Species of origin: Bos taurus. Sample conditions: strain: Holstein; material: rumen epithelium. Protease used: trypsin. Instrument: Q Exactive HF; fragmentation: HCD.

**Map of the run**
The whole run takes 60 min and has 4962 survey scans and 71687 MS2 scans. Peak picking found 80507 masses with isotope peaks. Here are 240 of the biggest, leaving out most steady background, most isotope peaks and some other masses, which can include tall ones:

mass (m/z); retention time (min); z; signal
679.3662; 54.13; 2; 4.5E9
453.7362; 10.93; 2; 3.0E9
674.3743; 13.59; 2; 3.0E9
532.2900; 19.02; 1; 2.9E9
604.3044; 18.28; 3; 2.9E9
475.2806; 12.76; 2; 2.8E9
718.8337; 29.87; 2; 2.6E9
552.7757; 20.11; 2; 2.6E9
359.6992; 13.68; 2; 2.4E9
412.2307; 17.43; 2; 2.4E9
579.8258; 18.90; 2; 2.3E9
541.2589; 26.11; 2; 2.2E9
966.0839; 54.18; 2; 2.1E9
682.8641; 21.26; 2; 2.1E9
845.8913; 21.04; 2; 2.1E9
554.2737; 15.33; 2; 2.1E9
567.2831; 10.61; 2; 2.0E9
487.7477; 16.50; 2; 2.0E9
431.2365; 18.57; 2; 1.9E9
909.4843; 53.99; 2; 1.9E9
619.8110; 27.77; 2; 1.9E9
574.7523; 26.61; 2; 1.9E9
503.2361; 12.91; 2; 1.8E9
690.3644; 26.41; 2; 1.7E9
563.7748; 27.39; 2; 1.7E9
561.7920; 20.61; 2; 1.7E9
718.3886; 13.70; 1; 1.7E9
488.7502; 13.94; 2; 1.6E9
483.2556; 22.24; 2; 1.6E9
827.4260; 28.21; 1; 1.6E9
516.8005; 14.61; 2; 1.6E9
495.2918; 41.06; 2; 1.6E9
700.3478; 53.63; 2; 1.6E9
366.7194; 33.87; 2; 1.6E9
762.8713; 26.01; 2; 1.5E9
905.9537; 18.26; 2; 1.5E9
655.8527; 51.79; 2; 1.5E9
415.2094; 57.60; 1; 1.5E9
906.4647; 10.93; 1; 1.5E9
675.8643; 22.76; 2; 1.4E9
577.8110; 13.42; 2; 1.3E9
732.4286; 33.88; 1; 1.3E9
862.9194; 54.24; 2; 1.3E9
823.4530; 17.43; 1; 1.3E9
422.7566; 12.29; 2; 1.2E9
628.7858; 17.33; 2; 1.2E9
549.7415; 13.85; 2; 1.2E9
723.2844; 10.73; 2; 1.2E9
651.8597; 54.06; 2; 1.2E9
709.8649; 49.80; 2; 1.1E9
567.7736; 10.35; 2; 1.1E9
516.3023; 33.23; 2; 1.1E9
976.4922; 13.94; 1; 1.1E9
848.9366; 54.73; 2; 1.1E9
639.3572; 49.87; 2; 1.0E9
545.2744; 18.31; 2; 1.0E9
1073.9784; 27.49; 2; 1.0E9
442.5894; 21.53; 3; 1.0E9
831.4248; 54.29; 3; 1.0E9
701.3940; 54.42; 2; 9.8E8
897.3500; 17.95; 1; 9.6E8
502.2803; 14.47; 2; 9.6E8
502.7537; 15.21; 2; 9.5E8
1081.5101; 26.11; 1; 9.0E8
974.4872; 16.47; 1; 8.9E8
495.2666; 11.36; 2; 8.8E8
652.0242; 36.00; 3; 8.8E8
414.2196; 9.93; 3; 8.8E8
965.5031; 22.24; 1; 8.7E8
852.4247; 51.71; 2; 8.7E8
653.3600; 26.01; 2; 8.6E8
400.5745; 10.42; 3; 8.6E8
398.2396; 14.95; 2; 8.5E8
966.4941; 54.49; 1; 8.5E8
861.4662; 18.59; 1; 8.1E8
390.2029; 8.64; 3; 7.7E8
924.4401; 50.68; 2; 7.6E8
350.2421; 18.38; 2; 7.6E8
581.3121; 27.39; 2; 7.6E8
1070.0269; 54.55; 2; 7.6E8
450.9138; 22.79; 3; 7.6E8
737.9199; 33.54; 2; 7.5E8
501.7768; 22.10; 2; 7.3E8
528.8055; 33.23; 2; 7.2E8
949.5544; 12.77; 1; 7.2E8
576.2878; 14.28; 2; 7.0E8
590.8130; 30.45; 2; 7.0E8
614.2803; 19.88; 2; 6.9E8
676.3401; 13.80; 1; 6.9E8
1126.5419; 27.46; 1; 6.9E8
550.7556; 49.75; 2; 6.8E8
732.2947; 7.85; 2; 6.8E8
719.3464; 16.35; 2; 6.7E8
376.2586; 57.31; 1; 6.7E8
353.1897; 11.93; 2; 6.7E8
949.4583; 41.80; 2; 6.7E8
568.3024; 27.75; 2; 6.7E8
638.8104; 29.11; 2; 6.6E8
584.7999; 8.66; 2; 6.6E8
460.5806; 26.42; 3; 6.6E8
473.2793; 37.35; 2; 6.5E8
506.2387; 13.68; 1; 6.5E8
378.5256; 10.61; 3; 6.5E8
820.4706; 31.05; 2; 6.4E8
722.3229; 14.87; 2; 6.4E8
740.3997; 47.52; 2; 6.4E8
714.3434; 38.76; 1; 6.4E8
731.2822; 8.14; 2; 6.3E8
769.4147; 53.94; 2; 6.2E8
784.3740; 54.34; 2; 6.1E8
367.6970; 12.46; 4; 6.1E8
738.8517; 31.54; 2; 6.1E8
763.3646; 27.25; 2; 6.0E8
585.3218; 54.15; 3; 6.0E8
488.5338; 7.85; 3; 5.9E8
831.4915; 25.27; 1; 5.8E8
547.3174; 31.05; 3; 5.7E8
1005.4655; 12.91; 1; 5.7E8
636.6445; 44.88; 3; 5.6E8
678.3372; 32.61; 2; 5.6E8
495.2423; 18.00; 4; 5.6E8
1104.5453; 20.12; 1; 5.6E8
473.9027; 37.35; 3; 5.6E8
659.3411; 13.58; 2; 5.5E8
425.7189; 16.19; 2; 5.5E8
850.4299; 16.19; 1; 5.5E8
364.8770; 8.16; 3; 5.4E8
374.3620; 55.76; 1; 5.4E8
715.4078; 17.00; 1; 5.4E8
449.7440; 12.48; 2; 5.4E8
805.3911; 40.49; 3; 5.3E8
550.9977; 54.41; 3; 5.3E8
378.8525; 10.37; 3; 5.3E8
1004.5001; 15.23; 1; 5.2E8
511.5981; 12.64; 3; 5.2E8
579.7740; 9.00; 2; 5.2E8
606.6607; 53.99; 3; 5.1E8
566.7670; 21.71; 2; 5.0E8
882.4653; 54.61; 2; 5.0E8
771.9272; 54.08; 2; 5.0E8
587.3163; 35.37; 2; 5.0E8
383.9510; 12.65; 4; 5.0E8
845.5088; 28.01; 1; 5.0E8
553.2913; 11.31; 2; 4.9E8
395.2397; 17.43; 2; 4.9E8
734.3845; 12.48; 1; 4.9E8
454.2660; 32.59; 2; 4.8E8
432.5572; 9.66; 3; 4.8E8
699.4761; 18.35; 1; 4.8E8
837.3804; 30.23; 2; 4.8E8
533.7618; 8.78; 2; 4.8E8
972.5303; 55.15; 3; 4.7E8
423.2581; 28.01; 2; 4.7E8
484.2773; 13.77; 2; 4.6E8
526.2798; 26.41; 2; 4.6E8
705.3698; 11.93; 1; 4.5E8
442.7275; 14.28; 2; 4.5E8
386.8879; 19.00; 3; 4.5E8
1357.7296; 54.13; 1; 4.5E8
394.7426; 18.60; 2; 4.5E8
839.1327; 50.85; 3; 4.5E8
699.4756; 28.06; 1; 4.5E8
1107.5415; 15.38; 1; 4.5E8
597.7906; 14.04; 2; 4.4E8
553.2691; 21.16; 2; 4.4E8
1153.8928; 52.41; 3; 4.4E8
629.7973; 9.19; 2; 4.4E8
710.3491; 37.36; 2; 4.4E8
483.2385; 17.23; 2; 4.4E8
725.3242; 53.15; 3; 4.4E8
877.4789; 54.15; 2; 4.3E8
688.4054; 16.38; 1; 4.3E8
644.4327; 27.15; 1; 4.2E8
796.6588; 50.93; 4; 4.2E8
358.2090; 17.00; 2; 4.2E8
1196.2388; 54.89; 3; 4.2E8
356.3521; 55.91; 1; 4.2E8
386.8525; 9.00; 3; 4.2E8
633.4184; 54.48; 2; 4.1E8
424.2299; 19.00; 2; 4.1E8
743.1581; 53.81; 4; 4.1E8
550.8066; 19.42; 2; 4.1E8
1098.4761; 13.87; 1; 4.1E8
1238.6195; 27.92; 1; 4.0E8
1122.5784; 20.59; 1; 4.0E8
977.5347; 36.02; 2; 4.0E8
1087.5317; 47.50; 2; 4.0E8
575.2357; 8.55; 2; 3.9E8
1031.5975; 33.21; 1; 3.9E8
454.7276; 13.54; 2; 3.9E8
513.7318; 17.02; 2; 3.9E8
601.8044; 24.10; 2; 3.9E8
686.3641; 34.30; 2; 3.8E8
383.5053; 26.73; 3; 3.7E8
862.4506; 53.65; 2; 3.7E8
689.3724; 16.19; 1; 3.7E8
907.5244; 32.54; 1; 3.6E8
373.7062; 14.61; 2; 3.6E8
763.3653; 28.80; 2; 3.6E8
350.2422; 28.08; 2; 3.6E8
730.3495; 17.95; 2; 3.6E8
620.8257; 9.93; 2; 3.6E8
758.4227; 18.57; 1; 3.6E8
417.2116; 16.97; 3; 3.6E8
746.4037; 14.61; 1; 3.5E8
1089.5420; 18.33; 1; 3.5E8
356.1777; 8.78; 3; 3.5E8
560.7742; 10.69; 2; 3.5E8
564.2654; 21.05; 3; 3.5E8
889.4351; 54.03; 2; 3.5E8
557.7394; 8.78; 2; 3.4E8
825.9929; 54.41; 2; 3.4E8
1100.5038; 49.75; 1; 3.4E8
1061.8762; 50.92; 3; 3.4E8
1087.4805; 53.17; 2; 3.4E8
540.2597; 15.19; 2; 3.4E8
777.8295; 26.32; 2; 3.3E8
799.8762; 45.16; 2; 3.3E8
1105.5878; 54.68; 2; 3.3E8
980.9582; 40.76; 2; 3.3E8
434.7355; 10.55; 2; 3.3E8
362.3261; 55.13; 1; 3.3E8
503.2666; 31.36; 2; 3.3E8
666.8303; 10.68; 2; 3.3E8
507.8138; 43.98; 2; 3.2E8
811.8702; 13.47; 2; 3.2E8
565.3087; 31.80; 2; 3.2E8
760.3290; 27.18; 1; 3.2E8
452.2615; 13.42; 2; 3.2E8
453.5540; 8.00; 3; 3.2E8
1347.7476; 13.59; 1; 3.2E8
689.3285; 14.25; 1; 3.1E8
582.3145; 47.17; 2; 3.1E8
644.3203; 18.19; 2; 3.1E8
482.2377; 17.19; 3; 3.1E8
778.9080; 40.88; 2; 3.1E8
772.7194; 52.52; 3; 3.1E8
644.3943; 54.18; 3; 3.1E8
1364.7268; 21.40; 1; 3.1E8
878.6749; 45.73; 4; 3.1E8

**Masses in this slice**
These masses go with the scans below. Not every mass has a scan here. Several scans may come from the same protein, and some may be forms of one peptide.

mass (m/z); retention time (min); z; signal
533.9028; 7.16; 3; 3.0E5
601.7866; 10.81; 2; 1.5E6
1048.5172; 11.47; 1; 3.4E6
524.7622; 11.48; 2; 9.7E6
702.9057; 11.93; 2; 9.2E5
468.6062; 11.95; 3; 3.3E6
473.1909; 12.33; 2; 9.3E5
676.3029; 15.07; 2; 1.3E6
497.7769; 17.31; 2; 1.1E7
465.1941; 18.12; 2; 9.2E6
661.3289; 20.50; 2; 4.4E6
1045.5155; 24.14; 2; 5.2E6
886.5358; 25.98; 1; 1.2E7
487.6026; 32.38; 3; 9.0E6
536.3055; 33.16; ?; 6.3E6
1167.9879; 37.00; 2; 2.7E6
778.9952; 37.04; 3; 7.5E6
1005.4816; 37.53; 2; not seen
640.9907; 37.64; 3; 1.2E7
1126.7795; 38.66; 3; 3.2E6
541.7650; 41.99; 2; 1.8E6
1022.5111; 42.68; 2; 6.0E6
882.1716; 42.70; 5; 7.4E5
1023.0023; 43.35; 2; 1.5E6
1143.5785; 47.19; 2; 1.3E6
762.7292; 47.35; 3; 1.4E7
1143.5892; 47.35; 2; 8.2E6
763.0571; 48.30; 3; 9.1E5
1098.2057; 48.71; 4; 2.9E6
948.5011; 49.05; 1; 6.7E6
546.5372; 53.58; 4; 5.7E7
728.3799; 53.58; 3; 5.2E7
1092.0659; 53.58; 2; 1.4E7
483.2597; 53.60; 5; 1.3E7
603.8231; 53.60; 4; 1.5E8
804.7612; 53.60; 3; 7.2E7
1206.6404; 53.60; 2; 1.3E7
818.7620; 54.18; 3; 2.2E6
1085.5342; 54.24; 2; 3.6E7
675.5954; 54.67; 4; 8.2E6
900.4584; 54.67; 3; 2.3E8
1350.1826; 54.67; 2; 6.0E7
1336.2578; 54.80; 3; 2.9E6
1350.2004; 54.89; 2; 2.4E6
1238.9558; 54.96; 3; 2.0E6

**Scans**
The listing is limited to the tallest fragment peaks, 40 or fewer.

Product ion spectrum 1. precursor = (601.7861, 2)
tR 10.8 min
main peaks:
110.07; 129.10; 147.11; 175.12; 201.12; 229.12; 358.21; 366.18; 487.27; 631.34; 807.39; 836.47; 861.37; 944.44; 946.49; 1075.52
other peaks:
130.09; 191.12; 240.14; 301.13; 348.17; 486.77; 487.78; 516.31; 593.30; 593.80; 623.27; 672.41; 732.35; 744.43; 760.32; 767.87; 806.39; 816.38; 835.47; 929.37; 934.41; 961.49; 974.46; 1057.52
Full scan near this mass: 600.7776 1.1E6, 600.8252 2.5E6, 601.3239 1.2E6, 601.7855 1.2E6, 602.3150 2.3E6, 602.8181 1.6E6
Possible sequences:
#1 VEITHC(cam)GQMK, 99%
Fragment annotation: immonium H 110.07 | y1-H2O 129.10 | y1-NH3 130.09 | y1 147.11 | a2 201.12 | b2 229.12 | y5 623.27 | y6 760.32 | y7 861.37 | y8 974.46
Apparently also in the isolation window: DIHYSVKPNK (2+, m/z 600.83): y3 358.21 | b3 366.18 | y6 672.41 | y7 835.47

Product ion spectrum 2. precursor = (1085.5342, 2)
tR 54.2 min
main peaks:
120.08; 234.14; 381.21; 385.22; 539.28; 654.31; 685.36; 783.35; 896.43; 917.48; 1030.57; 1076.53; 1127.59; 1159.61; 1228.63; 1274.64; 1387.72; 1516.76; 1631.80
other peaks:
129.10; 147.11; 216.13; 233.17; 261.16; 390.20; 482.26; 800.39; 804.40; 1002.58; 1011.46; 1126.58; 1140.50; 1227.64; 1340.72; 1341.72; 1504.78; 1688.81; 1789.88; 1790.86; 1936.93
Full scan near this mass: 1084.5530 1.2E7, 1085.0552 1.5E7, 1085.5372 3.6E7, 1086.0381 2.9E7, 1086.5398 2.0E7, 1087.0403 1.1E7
Possible sequences:
#1 RLDFTGNLIEDIEDGTFSK, 99%
Fragment annotation: immonium F 120.08 | y1-H2O 129.10 | y1 147.11 | y2-H2O 216.13 | y2 234.14 | y3 381.21 | b3 385.22 | y4 482.26 | y5 539.28 | y6 654.31 | b12-H2O++ 685.36 | y7 783.35 | b7 804.40 | y8 896.43 | b8 917.48 | a9 1002.58 | y9 1011.46 | b9 1030.57 | p-H2O++ 1076.53 | y10 1140.50 | b10 1159.61 | b11 1274.64 | b12 1387.72 | b13 1516.76 | b14 1631.80 | b15 1688.81 | b17 1936.93
Apparently also in the isolation window: FLEFQYLTGGLVDPEVQGR (2+, m/z 1084.55): b2 261.16 | b3 390.20 | y7 800.39 | y11 1126.58 | y12 1227.64 | y13 1340.72

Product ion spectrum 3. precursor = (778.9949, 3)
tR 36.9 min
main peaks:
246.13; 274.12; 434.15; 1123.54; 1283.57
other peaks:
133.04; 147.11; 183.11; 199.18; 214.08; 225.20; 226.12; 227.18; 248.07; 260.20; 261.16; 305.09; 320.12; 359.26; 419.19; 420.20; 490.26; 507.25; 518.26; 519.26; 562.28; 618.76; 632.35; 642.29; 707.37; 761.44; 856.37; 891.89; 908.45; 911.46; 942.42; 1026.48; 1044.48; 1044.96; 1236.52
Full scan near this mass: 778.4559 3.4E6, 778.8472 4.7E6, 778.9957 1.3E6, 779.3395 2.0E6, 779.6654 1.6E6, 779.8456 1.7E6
Possible sequences:
#1 SC(cam)GFTAAC(cam)C(cam)QHFSSMLTQNK, 90%
Fragment annotation: immonium C(cam) 133.04 | y1 147.11 | b2 248.07 | y2 261.16 | b3 305.09 | b4-H2O 434.15 | y4 490.26 | y9-H2O++ 519.26 | y14++ 856.37 | y15++ 891.89 | y8 908.45 | y16++ 942.42 | y18++ 1044.48
Apparently also in the isolation window: C(cam)LC(cam)PDGFSLSSTGR (2+, m/z 778.84): b2 274.12 | y5 507.25 | y7 707.37 | y9 911.46 | y10 1026.48 | y11 1123.54 | y12 1283.57

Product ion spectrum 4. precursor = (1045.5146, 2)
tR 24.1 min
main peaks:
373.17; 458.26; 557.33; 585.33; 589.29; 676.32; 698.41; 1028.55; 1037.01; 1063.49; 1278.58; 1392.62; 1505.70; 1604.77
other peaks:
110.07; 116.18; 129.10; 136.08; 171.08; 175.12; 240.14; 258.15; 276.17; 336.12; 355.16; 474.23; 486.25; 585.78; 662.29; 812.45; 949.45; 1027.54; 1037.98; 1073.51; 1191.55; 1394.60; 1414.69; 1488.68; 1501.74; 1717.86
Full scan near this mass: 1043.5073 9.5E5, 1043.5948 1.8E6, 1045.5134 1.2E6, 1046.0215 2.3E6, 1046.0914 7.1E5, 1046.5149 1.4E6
Possible sequences:
#1 KEDIVLNSQNC(cam)ISPSETR, 99%
Fragment annotation: y1 175.12 | b2-H2O 240.14 | b2 258.15 | y2 276.17 | b3-H2O 355.16 | b3 373.17 | a4 458.26 | y4-H2O 474.23 | b4 486.25 | a5 557.33 | b5 585.33 | y5 589.29 | y6 676.32 | b6 698.41 | b7 812.45 | y8 949.45 | b9 1027.54 | p-NH3++ 1037.01 | y9 1063.49 | y10 1191.55 | y11 1278.58 | y12 1392.62 | b12 1414.69 | y13-NH3 1488.68 | b13 1501.74 | y13 1505.70 | y14 1604.77 | y15 1717.86

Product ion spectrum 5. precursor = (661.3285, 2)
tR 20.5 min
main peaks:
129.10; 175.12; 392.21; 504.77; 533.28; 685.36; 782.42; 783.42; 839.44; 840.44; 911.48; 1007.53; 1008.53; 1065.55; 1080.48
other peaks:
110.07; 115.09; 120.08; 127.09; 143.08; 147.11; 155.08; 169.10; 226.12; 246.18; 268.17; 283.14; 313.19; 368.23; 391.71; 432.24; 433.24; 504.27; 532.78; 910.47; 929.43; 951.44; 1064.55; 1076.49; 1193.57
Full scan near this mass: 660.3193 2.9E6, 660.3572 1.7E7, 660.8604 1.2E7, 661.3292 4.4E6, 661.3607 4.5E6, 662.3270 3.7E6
Possible sequences:
#1 KLEDEGEQFVK, 90%
Fragment annotation: immonium F 120.08 | y1-H2O 129.10 | y1 147.11 | y2 246.18 | b8 929.43 | y8 951.44 | b9 1076.49 | y9 1080.48 | y10 1193.57

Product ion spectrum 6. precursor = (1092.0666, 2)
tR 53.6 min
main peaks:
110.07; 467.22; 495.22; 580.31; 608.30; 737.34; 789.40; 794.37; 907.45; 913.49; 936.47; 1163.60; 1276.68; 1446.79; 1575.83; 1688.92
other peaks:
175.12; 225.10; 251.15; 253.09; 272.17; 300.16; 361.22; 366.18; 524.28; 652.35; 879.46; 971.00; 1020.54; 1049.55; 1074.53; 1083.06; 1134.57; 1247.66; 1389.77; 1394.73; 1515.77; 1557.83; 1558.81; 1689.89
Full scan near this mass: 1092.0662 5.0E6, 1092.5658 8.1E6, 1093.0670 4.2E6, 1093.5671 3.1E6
Possible sequences:
#1 LEDHLEGIINIFHQYSVR, 99%
Fragment annotation: immonium H 110.07 | y1 175.12 | int(DH-CO) 225.10 | int(HL) 251.15 | int(DH) 253.09 | int(LEG) 300.16 | y3 361.22 | int(DHL) 366.18 | a4 467.22 | b4 495.22 | y4 524.28 | a5 580.31 | b5 608.30 | y5 652.35 | b6 737.34 | y6 789.40 | b7 794.37 | a8 879.46 | b8 907.45 | y15++ 913.49 | y7 936.47 | y16++ 971.00 | b9 1020.54 | y8 1049.55 | p-H2O++ 1083.06 | b10 1134.57 | y9 1163.60 | b11 1247.66 | y10 1276.68 | y11 1389.77 | b12 1394.73 | y12 1446.79 | y13-NH3 1558.81 | y13 1575.83 | y14 1688.92

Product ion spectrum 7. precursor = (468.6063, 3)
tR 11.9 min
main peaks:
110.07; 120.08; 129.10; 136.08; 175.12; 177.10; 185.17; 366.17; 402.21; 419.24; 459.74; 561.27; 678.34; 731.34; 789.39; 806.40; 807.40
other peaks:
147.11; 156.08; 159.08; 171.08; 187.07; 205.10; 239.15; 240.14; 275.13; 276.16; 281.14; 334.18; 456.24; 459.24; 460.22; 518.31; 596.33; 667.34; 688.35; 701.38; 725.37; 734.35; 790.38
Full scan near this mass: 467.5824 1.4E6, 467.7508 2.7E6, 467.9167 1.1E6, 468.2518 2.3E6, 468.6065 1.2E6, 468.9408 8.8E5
Possible sequences:
#1 VLKTAHIDIHKE, 60%
Fragment annotation: immonium H 110.07 | a2 185.17 | y2 276.16 | y10++ 596.33

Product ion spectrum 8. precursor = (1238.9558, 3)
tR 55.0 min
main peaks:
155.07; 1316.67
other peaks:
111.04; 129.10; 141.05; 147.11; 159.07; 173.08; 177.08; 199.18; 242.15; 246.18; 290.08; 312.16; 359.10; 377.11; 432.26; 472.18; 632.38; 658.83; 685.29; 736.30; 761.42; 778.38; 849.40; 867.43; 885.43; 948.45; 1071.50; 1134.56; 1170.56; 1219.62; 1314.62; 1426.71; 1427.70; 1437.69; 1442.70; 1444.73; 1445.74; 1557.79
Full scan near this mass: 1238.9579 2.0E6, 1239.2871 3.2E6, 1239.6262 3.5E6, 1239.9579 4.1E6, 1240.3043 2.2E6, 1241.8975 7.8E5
Possible sequences:
#1 ELSLAGNSLGDEGAQLLC(cam)ESLLQPGC(cam)QLESLWVK, 90%
Fragment annotation: y1-H2O 129.10 | y1 147.11 | int(QL) 242.15 | y2 246.18 | int(C(cam)E) 290.08 | b3-H2O 312.16 | int(C(cam)ES-H2O) 359.10 | int(C(cam)ES) 377.11 | y3 432.26 | y5 632.38 | y11++ 658.83 | y6 761.42 | y10 1219.62 | b14 1314.62 | y11 1316.67 | y12-H2O 1426.71 | y12-NH3 1427.70 | b15 1442.70 | y12 1444.73 | y12 iso1 1445.74 | y13 1557.79

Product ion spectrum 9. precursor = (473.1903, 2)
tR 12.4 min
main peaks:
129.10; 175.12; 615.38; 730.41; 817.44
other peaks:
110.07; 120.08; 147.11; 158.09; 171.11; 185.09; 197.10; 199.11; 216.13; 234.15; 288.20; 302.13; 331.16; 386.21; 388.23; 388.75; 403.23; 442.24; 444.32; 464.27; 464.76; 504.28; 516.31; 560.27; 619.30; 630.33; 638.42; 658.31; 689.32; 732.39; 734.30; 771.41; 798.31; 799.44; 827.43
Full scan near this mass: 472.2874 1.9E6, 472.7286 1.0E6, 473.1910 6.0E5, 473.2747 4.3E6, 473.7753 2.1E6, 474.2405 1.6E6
Possible sequences:
#1 FGC(cam)M(ox)VC(cam)R, 90%
Fragment annotation: immonium F 120.08 | y1-NH3 158.09 | y1 175.12 | y6-CH4SO 734.30 | y6 798.31
Apparently also in the isolation window: KSDVILDR (2+, m/z 473.28): b2 216.13 | b3 331.16 | y3 403.23 | y4 516.31 | y5 615.38 | y6 730.41 | y7 817.44

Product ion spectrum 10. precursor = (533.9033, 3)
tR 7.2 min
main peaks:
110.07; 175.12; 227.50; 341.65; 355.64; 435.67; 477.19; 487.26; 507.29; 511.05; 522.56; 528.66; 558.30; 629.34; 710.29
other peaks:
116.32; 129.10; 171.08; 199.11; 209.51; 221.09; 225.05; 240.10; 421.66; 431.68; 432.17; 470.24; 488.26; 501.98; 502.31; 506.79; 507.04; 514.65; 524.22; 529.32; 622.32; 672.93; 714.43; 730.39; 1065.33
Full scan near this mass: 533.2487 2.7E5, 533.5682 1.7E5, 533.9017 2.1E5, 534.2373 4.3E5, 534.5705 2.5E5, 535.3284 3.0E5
Possible sequences:
#1 RN(deam)HDGEC(cam)TAAPTNR, 95%
Fragment annotation: immonium H 110.07 | y1 175.12 | int(PT) 199.11 | b6++ 355.64 | b7++ 435.67 | y4-NH3 470.24 | b8-H2O++ 477.19 | y4 487.26 | b4 524.22 | y5 558.30 | y6 629.34 | b6 710.29 | y7 730.39

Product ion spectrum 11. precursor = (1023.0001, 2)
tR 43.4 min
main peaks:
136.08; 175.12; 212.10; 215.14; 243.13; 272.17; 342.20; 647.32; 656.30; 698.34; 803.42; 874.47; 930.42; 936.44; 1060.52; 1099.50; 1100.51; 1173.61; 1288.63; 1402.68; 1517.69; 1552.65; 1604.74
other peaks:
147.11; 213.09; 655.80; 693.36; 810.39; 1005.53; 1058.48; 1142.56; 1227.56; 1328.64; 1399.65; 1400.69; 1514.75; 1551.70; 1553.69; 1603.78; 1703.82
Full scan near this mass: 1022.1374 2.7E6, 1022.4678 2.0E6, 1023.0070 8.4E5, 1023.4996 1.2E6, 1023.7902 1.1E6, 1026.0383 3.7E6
Possible sequences:
#1 ELVVSN(deam)NDIGEAGVQALC(cam)R, 95%
Fragment annotation: y1 175.12 | a2 215.14 | b2 243.13 | b3 342.20 | y5 647.32 | y7 803.42 | y8 874.47 | y10 1060.52 | y11 1173.61 | y12 1288.63 | y13 1402.68 | y14 1517.69 | y15 1604.74 | y16 1703.82

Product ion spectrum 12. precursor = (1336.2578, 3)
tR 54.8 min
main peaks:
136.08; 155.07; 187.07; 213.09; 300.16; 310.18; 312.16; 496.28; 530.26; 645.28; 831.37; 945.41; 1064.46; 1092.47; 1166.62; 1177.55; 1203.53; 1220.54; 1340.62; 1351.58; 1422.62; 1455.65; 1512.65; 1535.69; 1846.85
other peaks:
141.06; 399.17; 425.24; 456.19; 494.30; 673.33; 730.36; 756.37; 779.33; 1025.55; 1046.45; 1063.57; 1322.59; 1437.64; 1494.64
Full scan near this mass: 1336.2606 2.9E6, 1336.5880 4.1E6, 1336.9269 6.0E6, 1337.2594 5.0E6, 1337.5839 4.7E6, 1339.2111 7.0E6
Possible sequences:
#1 EGLVDYYSHIYDGPWDSYPDVLAMQFNWDGYYK, 99%
Fragment annotation: immonium Y 136.08 | b2 187.07 | int(PD) 213.09 | b3 300.16 | y2 310.18 | int(PDV) 312.16 | int(PWD) 399.17 | int(PDVL) 425.24 | int(DGPW) 456.19 | int(PDVLA) 496.28 | y4 530.26 | y5 645.28 | y6 831.37 | y7 945.41 | b9-H2O 1046.45 | b9 1064.46 | y8 1092.47 | b10 1177.55 | y9-NH3 1203.53 | y9 1220.54 | b11-H2O 1322.59 | b11 1340.62 | y10 1351.58 | y11 1422.62 | b12-H2O 1437.64 | b12 1455.65 | b13-H2O 1494.64 | b13 1512.65 | y12 1535.69 | y15 1846.85

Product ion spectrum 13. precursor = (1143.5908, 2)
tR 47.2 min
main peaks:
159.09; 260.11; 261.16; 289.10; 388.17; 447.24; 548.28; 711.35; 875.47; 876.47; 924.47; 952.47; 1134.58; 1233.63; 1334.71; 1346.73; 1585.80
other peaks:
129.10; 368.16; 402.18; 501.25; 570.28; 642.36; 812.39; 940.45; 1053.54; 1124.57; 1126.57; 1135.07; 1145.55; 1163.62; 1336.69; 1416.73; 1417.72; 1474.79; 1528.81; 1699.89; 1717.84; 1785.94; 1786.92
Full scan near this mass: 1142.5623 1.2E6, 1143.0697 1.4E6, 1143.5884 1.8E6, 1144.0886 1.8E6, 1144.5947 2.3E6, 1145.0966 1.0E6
Possible sequences:
#1 VC(cam)QLSLGGHPLAIQTYTWNK, 99%
Fragment annotation: y1-H2O 129.10 | immonium W 159.09 | b2 260.11 | y2 261.16 | int(C(cam)Q) 289.10 | b3 388.17 | int(C(cam)QL) 402.18 | y3 447.24 | b4 501.25 | y4 548.28 | b5-H2O 570.28 | y5 711.35 | y6 812.39 | a9 924.47 | y7 940.45 | b9 952.47 | y8 1053.54 | y9 1124.57 | p-H2O++ 1134.58 | p-NH3++ 1135.07 | b12 1233.63 | y11 1334.71 | b13 1346.73 | b14 1474.79 | y13 1528.81 | y14 1585.80 | y16 1785.94

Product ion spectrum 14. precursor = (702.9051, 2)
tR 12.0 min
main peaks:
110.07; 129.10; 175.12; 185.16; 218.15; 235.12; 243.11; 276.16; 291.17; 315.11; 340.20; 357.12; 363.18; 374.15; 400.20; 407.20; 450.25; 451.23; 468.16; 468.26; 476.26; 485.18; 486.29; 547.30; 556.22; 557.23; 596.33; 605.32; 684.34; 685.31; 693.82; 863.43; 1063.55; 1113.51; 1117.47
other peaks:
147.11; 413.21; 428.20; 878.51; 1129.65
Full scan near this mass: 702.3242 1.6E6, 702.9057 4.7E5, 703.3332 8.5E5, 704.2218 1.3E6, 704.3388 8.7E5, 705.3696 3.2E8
Possible sequences:
#1 VLKTAHIDIHKE picked at isotope +1, 80%
Fragment annotation: immonium H 110.07 | a2 185.16 | y2 276.16 | y3 413.21 | y10++ 596.33 | b8 878.51 | y9 1063.55

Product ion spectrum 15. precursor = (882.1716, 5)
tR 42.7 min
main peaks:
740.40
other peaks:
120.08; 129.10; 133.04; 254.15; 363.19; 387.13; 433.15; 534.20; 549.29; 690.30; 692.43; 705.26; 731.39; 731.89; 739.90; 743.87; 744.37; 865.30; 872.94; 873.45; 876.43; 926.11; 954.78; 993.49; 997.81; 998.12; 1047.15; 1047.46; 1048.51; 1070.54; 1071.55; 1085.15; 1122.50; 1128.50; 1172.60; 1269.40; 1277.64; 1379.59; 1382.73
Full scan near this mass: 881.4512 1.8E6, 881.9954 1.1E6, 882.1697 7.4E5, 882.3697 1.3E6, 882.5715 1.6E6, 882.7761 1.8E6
Possible sequences:
#1 C(cam)PEFGNC(cam)C(cam)EDFESLC(cam)GHEGFSHSSDAITKEELQSVSEK, 90%
Fragment annotation: immonium F 120.08 | y1-H2O 129.10 | a1 133.04 | y3 363.19 | b3 387.13 | b4 534.20 | y5 549.29 | b6 705.26 | y13++ 731.39 | y13++ iso1 731.89 | b7 865.30 | y26+++ 954.78 | y27+++ 997.81 | y9 1048.51 | y29+++ 1085.15 | b10 1269.40 | y11 1277.64

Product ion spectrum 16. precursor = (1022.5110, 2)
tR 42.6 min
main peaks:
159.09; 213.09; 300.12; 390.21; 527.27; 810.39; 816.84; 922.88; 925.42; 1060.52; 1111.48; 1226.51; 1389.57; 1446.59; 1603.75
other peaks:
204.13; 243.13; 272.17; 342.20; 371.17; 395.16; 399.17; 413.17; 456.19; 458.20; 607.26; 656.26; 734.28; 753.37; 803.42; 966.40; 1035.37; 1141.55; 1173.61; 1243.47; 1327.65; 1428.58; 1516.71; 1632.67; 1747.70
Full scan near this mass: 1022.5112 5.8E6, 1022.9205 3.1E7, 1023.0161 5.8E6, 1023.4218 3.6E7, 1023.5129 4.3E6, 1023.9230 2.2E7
Relative to scan 11, this peptide measures about 0.98 Da lighter. Shared peaks include scan 11's b2, b3, y7, y10 and y11. Shifted by that mass: scan 11's y14 to 1516.71, y15 to 1603.75.
Possible sequences:
#1 ELVVSNNDIGEAGVQALC(cam)R, 90%
Fragment annotation: b2 243.13 | b3 342.20 | y7 803.42 | y10 1060.52 | y11 1173.61 | y14 1516.71 | y15 1603.75

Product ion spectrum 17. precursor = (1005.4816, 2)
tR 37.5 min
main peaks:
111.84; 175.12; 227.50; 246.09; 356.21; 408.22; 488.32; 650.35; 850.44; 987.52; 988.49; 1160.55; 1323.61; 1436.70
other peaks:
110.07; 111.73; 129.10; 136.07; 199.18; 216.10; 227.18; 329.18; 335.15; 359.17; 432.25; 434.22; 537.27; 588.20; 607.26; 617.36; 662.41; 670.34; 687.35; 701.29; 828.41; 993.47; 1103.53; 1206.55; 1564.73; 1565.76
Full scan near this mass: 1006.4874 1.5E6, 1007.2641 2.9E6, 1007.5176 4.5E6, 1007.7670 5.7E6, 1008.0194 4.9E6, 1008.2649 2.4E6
Possible sequences:
#1 MNLSQLYGSSTSGHIVC(cam)R, 99%
Fragment annotation: immonium H 110.07 | immonium Y 136.07 | y1 175.12 | int(SQ) 216.10 | b2 246.09 | int(LSQ) 329.18 | y2 335.15 | b3 359.17 | y3 434.22 | b6 687.35 | y7 828.41 | y10 1103.53 | y11 1160.55 | y12 1323.61 | y13 1436.70 | y14 1564.73

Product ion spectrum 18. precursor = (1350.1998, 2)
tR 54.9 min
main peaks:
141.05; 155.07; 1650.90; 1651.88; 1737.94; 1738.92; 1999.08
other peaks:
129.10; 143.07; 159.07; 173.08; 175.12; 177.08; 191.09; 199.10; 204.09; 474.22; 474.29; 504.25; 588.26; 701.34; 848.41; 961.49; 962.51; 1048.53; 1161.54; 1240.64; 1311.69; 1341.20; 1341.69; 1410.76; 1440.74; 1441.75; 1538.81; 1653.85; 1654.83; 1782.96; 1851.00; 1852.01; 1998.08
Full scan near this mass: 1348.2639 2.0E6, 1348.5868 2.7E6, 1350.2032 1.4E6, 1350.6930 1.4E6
Possible sequences:
#1 IFQDLDADKDGAVSFEEFVVLVSR, 90%
Fragment annotation: y1 175.12 | b4 504.25 | b10 1161.54 | y11 1311.69 | y12 1410.76 | y14 1538.81 | y15 1653.85

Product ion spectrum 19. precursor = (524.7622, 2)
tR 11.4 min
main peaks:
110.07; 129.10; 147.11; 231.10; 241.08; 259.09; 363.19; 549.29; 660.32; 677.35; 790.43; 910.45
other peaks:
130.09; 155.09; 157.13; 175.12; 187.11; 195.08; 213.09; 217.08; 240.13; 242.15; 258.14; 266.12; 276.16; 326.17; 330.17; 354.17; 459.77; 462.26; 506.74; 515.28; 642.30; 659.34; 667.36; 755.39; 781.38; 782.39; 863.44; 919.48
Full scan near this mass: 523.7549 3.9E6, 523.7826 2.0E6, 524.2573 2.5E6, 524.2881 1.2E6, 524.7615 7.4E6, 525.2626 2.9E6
Possible sequences:
#1 EELQSVSEK, 99%
Fragment annotation: y1-H2O 129.10 | y1-NH3 130.09 | y1 147.11 | int(SV) 187.11 | int(SE) 217.08 | a2 231.10 | b2-H2O 241.08 | int(LQ) 242.15 | y2-H2O 258.14 | b2 259.09 | y2 276.16 | y6-H2O++ 330.17 | b3-H2O 354.17 | y3 363.19 | y4 462.26 | y5 549.29 | y6-H2O 659.34 | y6-NH3 660.32 | y6 677.35 | y7 790.43 | y8 919.48

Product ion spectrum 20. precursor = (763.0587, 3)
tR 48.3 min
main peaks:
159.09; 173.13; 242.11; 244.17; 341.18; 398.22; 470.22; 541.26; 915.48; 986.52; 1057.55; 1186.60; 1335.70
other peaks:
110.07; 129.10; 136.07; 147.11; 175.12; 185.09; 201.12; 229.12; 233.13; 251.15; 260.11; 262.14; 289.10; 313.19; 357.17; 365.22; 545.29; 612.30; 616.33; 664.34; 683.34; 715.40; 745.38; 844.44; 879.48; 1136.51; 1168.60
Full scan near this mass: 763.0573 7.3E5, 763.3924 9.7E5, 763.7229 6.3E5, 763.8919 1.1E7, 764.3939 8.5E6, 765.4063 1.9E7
Possible sequences: no confident match

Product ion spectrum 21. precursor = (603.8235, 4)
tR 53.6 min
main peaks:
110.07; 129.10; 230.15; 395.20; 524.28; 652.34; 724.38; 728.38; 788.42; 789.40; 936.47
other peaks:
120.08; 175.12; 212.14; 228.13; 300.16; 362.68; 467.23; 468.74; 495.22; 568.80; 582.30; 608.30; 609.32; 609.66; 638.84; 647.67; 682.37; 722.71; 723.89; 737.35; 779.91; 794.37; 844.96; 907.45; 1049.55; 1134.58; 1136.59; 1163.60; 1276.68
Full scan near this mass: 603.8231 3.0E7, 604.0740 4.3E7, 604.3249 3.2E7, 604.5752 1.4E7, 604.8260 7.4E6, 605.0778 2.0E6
Compared with scan 6, the neutral mass is about 229.15 Da heavier. Shared peaks include scan 6's y1, y4, y5, y6, y7, y8, y9 and y10. Moved by the same mass: that scan's b8 to 1136.59 (b10 here).
Possible sequences:
#1 TKLEDHLEGIINIFHQYSVR, 99%
Fragment annotation: immonium H 110.07 | immonium F 120.08 | y1 175.12 | b2-H2O 212.14 | int(IN) 228.13 | b2 230.15 | int(LEG) 300.16 | b6++ 362.68 | y6++ 395.20 | y7++ 468.74 | int(LEDH) 495.22 | y4 524.28 | b10++ 568.80 | y9++ 582.30 | y15+++ 609.32 | y15+++ iso1 609.66 | y10++ 638.84 | y16+++ 647.67 | y5 652.34 | b12++ 682.37 | y12++ 723.89 | y18+++ 728.38 | y13-NH3++ 779.91 | y13++ 788.42 | y6 789.40 | y14++ 844.96 | y7 936.47 | y8 1049.55 | b10 1136.59 | y9 1163.60 | y10 1276.68

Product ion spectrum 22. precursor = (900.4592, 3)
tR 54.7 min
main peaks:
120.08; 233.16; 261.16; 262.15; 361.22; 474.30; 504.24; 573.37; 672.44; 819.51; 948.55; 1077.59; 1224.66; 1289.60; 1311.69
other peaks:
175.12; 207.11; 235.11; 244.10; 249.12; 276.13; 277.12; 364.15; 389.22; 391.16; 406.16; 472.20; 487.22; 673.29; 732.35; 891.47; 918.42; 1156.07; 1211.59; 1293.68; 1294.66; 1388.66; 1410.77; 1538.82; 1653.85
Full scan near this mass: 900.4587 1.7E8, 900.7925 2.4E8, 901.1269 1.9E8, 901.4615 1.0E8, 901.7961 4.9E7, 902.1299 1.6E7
The same neutral mass as scan 18, in a different charge state and at about the same time. The peaks in common include scan 18's b4, y1, y11, y12, y14 and y15.
Possible sequences:
#1 IFQDLDADKDGAVSFEEFVVLVSR, 99%
Fragment annotation: immonium F 120.08 | y1 175.12 | int(SF-CO) 207.11 | a2 233.16 | int(SF) 235.11 | int(FE-CO) 249.12 | b2 261.16 | y2 262.15 | int(FQ) 276.13 | int(FE) 277.12 | y3 361.22 | int(SFE) 364.15 | b3 389.22 | int(FQD) 391.16 | int(FEE) 406.16 | int(QDLD) 472.20 | y4 474.30 | b4-NH3 487.22 | b4 504.24 | y5 573.37 | y6 672.44 | b6 732.35 | y7 819.51 | y16++ 891.47 | b8 918.42 | y8 948.55 | y9 1077.59 | y21++ 1156.07 | y22-NH3++ 1211.59 | y10 1224.66 | b12 1289.60 | y11-H2O 1293.68 | y11-NH3 1294.66 | y11 1311.69 | b13 1388.66 | y12 1410.77 | y14 1538.82 | y15 1653.85

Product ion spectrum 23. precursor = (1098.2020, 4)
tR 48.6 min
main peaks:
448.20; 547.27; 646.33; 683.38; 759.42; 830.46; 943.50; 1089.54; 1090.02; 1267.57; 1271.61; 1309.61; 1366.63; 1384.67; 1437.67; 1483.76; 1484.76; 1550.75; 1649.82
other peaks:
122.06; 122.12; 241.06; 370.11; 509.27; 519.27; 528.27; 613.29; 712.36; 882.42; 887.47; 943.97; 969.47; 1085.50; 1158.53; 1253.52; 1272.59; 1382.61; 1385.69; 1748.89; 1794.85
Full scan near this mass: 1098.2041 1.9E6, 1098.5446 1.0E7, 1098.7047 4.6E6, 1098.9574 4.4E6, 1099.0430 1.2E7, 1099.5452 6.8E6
Possible sequences:
#1 C(pyrocam)PEFGNC(cam)C(cam)EDFESLC(cam)GHEGFSHSSDAITKEELQSVSEK, 40%
Fragment annotation: b2 241.06 | b3 370.11 | y20++ 1090.02

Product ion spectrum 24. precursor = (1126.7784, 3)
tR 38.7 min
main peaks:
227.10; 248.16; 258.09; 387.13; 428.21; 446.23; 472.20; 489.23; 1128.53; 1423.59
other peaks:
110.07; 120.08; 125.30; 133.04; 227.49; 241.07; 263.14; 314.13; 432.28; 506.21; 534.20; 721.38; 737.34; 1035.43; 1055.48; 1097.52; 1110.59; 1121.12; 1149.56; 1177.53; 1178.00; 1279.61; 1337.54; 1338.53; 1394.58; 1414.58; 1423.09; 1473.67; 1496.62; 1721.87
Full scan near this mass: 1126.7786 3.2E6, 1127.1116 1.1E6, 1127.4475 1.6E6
Possible sequences: unassigned

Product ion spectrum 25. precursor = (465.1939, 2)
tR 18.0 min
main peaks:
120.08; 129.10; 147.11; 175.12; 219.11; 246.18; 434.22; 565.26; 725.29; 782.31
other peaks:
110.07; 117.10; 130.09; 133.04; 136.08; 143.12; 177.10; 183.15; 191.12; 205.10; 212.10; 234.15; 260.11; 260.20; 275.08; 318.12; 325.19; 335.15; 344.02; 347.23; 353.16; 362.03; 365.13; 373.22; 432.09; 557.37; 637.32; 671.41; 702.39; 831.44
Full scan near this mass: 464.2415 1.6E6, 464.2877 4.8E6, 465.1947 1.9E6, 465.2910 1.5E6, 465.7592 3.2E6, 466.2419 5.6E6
Possible sequences:
#1 FGC(cam)MVC(cam)R, 99%
Fragment annotation: immonium F 120.08 | immonium C(cam) 133.04 | y1 175.12 | a2 177.10 | b2 205.10 | y2-NH3 318.12 | y2 335.15 | b3 365.13 | y3 434.22 | y4 565.26 | y5 725.29 | y6 782.31
Apparently also in the isolation window: VC(cam)NPIISK (2+, m/z 465.76): y1 147.11 | y2 234.15 | b2 260.11 | y3 347.23 | y5 557.37 | y6 671.41 | y7 831.44

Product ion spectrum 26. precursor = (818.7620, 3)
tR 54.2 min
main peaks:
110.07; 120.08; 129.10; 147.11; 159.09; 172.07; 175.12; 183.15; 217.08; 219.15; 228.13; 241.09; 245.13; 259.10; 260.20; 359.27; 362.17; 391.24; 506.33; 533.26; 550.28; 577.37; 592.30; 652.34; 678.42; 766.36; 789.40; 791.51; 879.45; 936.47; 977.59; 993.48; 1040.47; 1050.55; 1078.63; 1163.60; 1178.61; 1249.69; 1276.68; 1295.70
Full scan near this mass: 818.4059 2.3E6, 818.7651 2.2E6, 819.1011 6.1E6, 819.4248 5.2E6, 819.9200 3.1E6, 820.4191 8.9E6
Relative to scan 21, the neutral mass is about 42.00 Da heavier. Shared peaks include scan 21's y1, y5, y6, y7, y9 and y10. Moved by the same mass: that scan's b10 to 1178.61.
Possible sequences:
#1 (ac)-TKLEDHLEGIINIFHQYSVR, 90%
Fragment annotation: immonium H 110.07 | immonium F 120.08 | y1 175.12 | b9++ 533.26 | y5 652.34 | b6 766.36 | y6 789.40 | b7 879.45 | y7 936.47 | y9 1163.60 | b10 1178.61 | y10 1276.68

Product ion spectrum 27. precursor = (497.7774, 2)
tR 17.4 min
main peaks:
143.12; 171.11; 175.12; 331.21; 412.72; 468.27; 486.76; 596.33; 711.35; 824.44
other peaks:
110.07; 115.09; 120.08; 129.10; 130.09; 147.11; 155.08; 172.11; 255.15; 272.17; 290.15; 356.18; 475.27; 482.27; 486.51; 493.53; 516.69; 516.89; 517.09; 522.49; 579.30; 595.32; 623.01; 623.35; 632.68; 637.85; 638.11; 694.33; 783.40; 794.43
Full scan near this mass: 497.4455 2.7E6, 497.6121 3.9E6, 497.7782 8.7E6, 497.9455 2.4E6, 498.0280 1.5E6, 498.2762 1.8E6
Possible sequences:
#1 GLLDQHGVR, 99%
Fragment annotation: immonium H 110.07 | a2 143.12 | b2 171.11 | y1 175.12 | y5-NH3++ 290.15 | y3 331.21 | y6++ 356.18 | y7++ 412.72 | y4 468.27 | y5-NH3 579.30 | y5 596.33 | y6-NH3 694.33 | y6 711.35 | y7 824.44

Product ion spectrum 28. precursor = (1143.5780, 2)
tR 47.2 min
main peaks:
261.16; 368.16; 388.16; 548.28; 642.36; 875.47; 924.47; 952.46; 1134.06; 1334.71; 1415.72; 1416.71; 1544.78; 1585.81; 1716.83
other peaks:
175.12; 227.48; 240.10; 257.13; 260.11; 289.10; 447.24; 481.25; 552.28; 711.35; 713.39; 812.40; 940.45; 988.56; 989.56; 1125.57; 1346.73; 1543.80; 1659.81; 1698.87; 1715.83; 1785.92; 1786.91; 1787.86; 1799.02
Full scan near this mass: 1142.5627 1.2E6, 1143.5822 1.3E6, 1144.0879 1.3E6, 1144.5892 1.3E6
Same precursor as scan 13 and at about the same time. Shared peaks include scan 13's y3, y4, y5, y6, y7, y11, y14 and y16.
Possible sequences:
#1 VC(cam)QLSLGGHPLAIQTYTWNK, 90%
Fragment annotation: b2 260.11 | y2 261.16 | b3 388.16 | y3 447.24 | y4 548.28 | y5 711.35 | y6 812.40 | a9 924.47 | y7 940.45 | b9 952.46 | y11 1334.71 | b13 1346.73 | y14 1585.81 | y16 1785.92 | y16 iso1 1786.91

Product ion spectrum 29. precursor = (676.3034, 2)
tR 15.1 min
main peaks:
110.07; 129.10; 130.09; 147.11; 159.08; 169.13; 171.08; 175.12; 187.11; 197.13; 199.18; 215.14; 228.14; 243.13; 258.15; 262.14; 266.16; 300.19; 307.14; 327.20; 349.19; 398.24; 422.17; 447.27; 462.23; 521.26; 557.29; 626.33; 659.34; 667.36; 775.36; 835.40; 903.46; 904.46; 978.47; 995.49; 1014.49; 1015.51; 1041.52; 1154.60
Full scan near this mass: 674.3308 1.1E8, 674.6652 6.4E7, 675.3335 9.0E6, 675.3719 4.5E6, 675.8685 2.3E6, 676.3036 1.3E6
Possible sequences:
#1 LENC(cam)GLTAAN(deam)C(cam)K, 85%
Fragment annotation: y1-H2O 129.10 | y1-NH3 130.09 | y1 147.11 | a2 215.14 | b2 243.13 | y2 307.14 | y3 422.17 | y8 835.40

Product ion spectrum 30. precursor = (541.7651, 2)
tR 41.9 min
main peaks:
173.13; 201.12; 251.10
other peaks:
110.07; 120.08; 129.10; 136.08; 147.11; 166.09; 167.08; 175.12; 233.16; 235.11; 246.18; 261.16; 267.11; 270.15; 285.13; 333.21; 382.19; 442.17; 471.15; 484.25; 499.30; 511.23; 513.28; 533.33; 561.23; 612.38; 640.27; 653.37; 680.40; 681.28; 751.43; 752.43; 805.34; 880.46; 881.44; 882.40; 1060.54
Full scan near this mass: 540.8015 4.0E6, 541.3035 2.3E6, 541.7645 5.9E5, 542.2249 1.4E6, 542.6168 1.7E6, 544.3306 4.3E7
Possible sequences:
#1 DFADIPNLR with a sodium ion in place of a proton (+21.982 Da) (unlocalised), 80%
Fragment annotation: immonium F 120.08 | y1 175.12 | a2 235.11 | b4 471.15 | y8++ 484.25 | y4 499.30 | y5 612.38 | b6 681.28

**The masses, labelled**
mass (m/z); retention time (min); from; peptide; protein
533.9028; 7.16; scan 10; RN(deam)HDGEC(cam)TAAPTNR; NUP160
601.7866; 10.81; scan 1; VEITHC(cam)GQMK; AGO2
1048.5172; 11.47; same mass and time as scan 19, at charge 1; EELQSVSEK; ENDOU
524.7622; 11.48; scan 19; EELQSVSEK; ENDOU
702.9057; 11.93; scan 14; VLKTAHIDIHKE picked at isotope +1 (uncertain); S100A12, if the peptide is right
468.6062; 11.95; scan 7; VLKTAHIDIHKE (uncertain); S100A12, if the peptide is right
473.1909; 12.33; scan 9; FGC(cam)M(ox)VC(cam)R; PRXL2B
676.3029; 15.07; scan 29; LENC(cam)GLTAAN(deam)C(cam)K; RNH1
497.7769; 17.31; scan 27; GLLDQHGVR; PRXL2B
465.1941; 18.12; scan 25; FGC(cam)MVC(cam)R; PRXL2B
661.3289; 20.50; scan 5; KLEDEGEQFVK; SCP2
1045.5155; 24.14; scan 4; KEDIVLNSQNC(cam)ISPSETR; ENDOU
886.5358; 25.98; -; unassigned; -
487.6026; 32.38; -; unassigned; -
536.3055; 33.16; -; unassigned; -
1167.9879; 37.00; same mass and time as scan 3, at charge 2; SC(cam)GFTAAC(cam)C(cam)QHFSSMLTQNK; RNH1
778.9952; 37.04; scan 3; SC(cam)GFTAAC(cam)C(cam)QHFSSMLTQNK; RNH1
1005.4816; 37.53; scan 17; MNLSQLYGSSTSGHIVC(cam)R; NUP160
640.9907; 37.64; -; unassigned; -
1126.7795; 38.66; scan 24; unassigned; -
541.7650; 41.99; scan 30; DFADIPNLR with a sodium ion in place of a proton (+21.982 Da); the site is not settled (uncertain); OGN, if the peptide is right
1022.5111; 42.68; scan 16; ELVVSNNDIGEAGVQALC(cam)R; RNH1
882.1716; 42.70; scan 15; C(cam)PEFGNC(cam)C(cam)EDFESLC(cam)GHEGFSHSSDAITKEELQSVSEK; ENDOU
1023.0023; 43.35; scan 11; ELVVSN(deam)NDIGEAGVQALC(cam)R; RNH1
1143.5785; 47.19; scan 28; VC(cam)QLSLGGHPLAIQTYTWNK; ENDOU
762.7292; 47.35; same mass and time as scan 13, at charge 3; VC(cam)QLSLGGHPLAIQTYTWNK; ENDOU
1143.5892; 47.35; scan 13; VC(cam)QLSLGGHPLAIQTYTWNK; ENDOU
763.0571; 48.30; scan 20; unassigned; -
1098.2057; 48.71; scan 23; C(pyrocam)PEFGNC(cam)C(cam)EDFESLC(cam)GHEGFSHSSDAITKEELQSVSEK (only a guess); ENDOU, if the peptide is right
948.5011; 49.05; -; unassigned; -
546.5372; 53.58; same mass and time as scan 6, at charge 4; LEDHLEGIINIFHQYSVR; S100A12
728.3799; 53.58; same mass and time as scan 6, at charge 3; LEDHLEGIINIFHQYSVR; S100A12
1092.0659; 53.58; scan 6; LEDHLEGIINIFHQYSVR; S100A12
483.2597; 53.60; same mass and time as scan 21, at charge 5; TKLEDHLEGIINIFHQYSVR; S100A12
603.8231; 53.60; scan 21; TKLEDHLEGIINIFHQYSVR; S100A12
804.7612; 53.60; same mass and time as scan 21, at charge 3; TKLEDHLEGIINIFHQYSVR; S100A12
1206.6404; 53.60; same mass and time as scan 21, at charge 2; TKLEDHLEGIINIFHQYSVR; S100A12
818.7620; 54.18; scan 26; (ac)-TKLEDHLEGIINIFHQYSVR; S100A12
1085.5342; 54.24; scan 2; RLDFTGNLIEDIEDGTFSK; OGN
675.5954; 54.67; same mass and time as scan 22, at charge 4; IFQDLDADKDGAVSFEEFVVLVSR; S100A12
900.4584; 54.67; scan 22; IFQDLDADKDGAVSFEEFVVLVSR; S100A12
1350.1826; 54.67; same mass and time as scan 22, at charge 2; IFQDLDADKDGAVSFEEFVVLVSR; S100A12
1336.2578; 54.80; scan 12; EGLVDYYSHIYDGPWDSYPDVLAMQFNWDGYYK; ENDOU
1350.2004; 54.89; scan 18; IFQDLDADKDGAVSFEEFVVLVSR; S100A12
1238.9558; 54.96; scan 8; ELSLAGNSLGDEGAQLLC(cam)ESLLQPGC(cam)QLESLWVK; RNH1

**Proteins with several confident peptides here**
- Scans 3, 8, 11, 16 and 29: 4 peptides of Ribonuclease inhibitor (RNH1, A0AAA9SSX1). These scans cover residues 243-261, 275-286 and 357-410 of its 530 residues.
- Scans 4, 12, 13, 15, 19 and 28: 5 peptides of Uridylate-specific endoribonuclease (ENDOU, A6QLQ8). These scans cover residues 112-149, 160-177, 313-345 and 374-393 of its 413 residues. Scan 23 may belong here too.
- Scans 6, 18, 21, 22 and 26: 3 peptides of Protein S100-A12 (S100A12, P79105). These scans cover residues 2-21 and 57-80 of its 92 residues. Scans 7 and 14 may belong here too.
- Scans 9, 25 and 27: 2 peptides of Prostamide/prostaglandin F synthase (PRXL2B, Q58CY6). These scans cover residues 42-48 and 59-67 of its 201 residues.
- Scans 10 and 17: 2 peptides of Nucleoporin 160 (NUP160, F1MZR0). These scans cover residues 667-684 and 1126-1139 of its 1402 residues.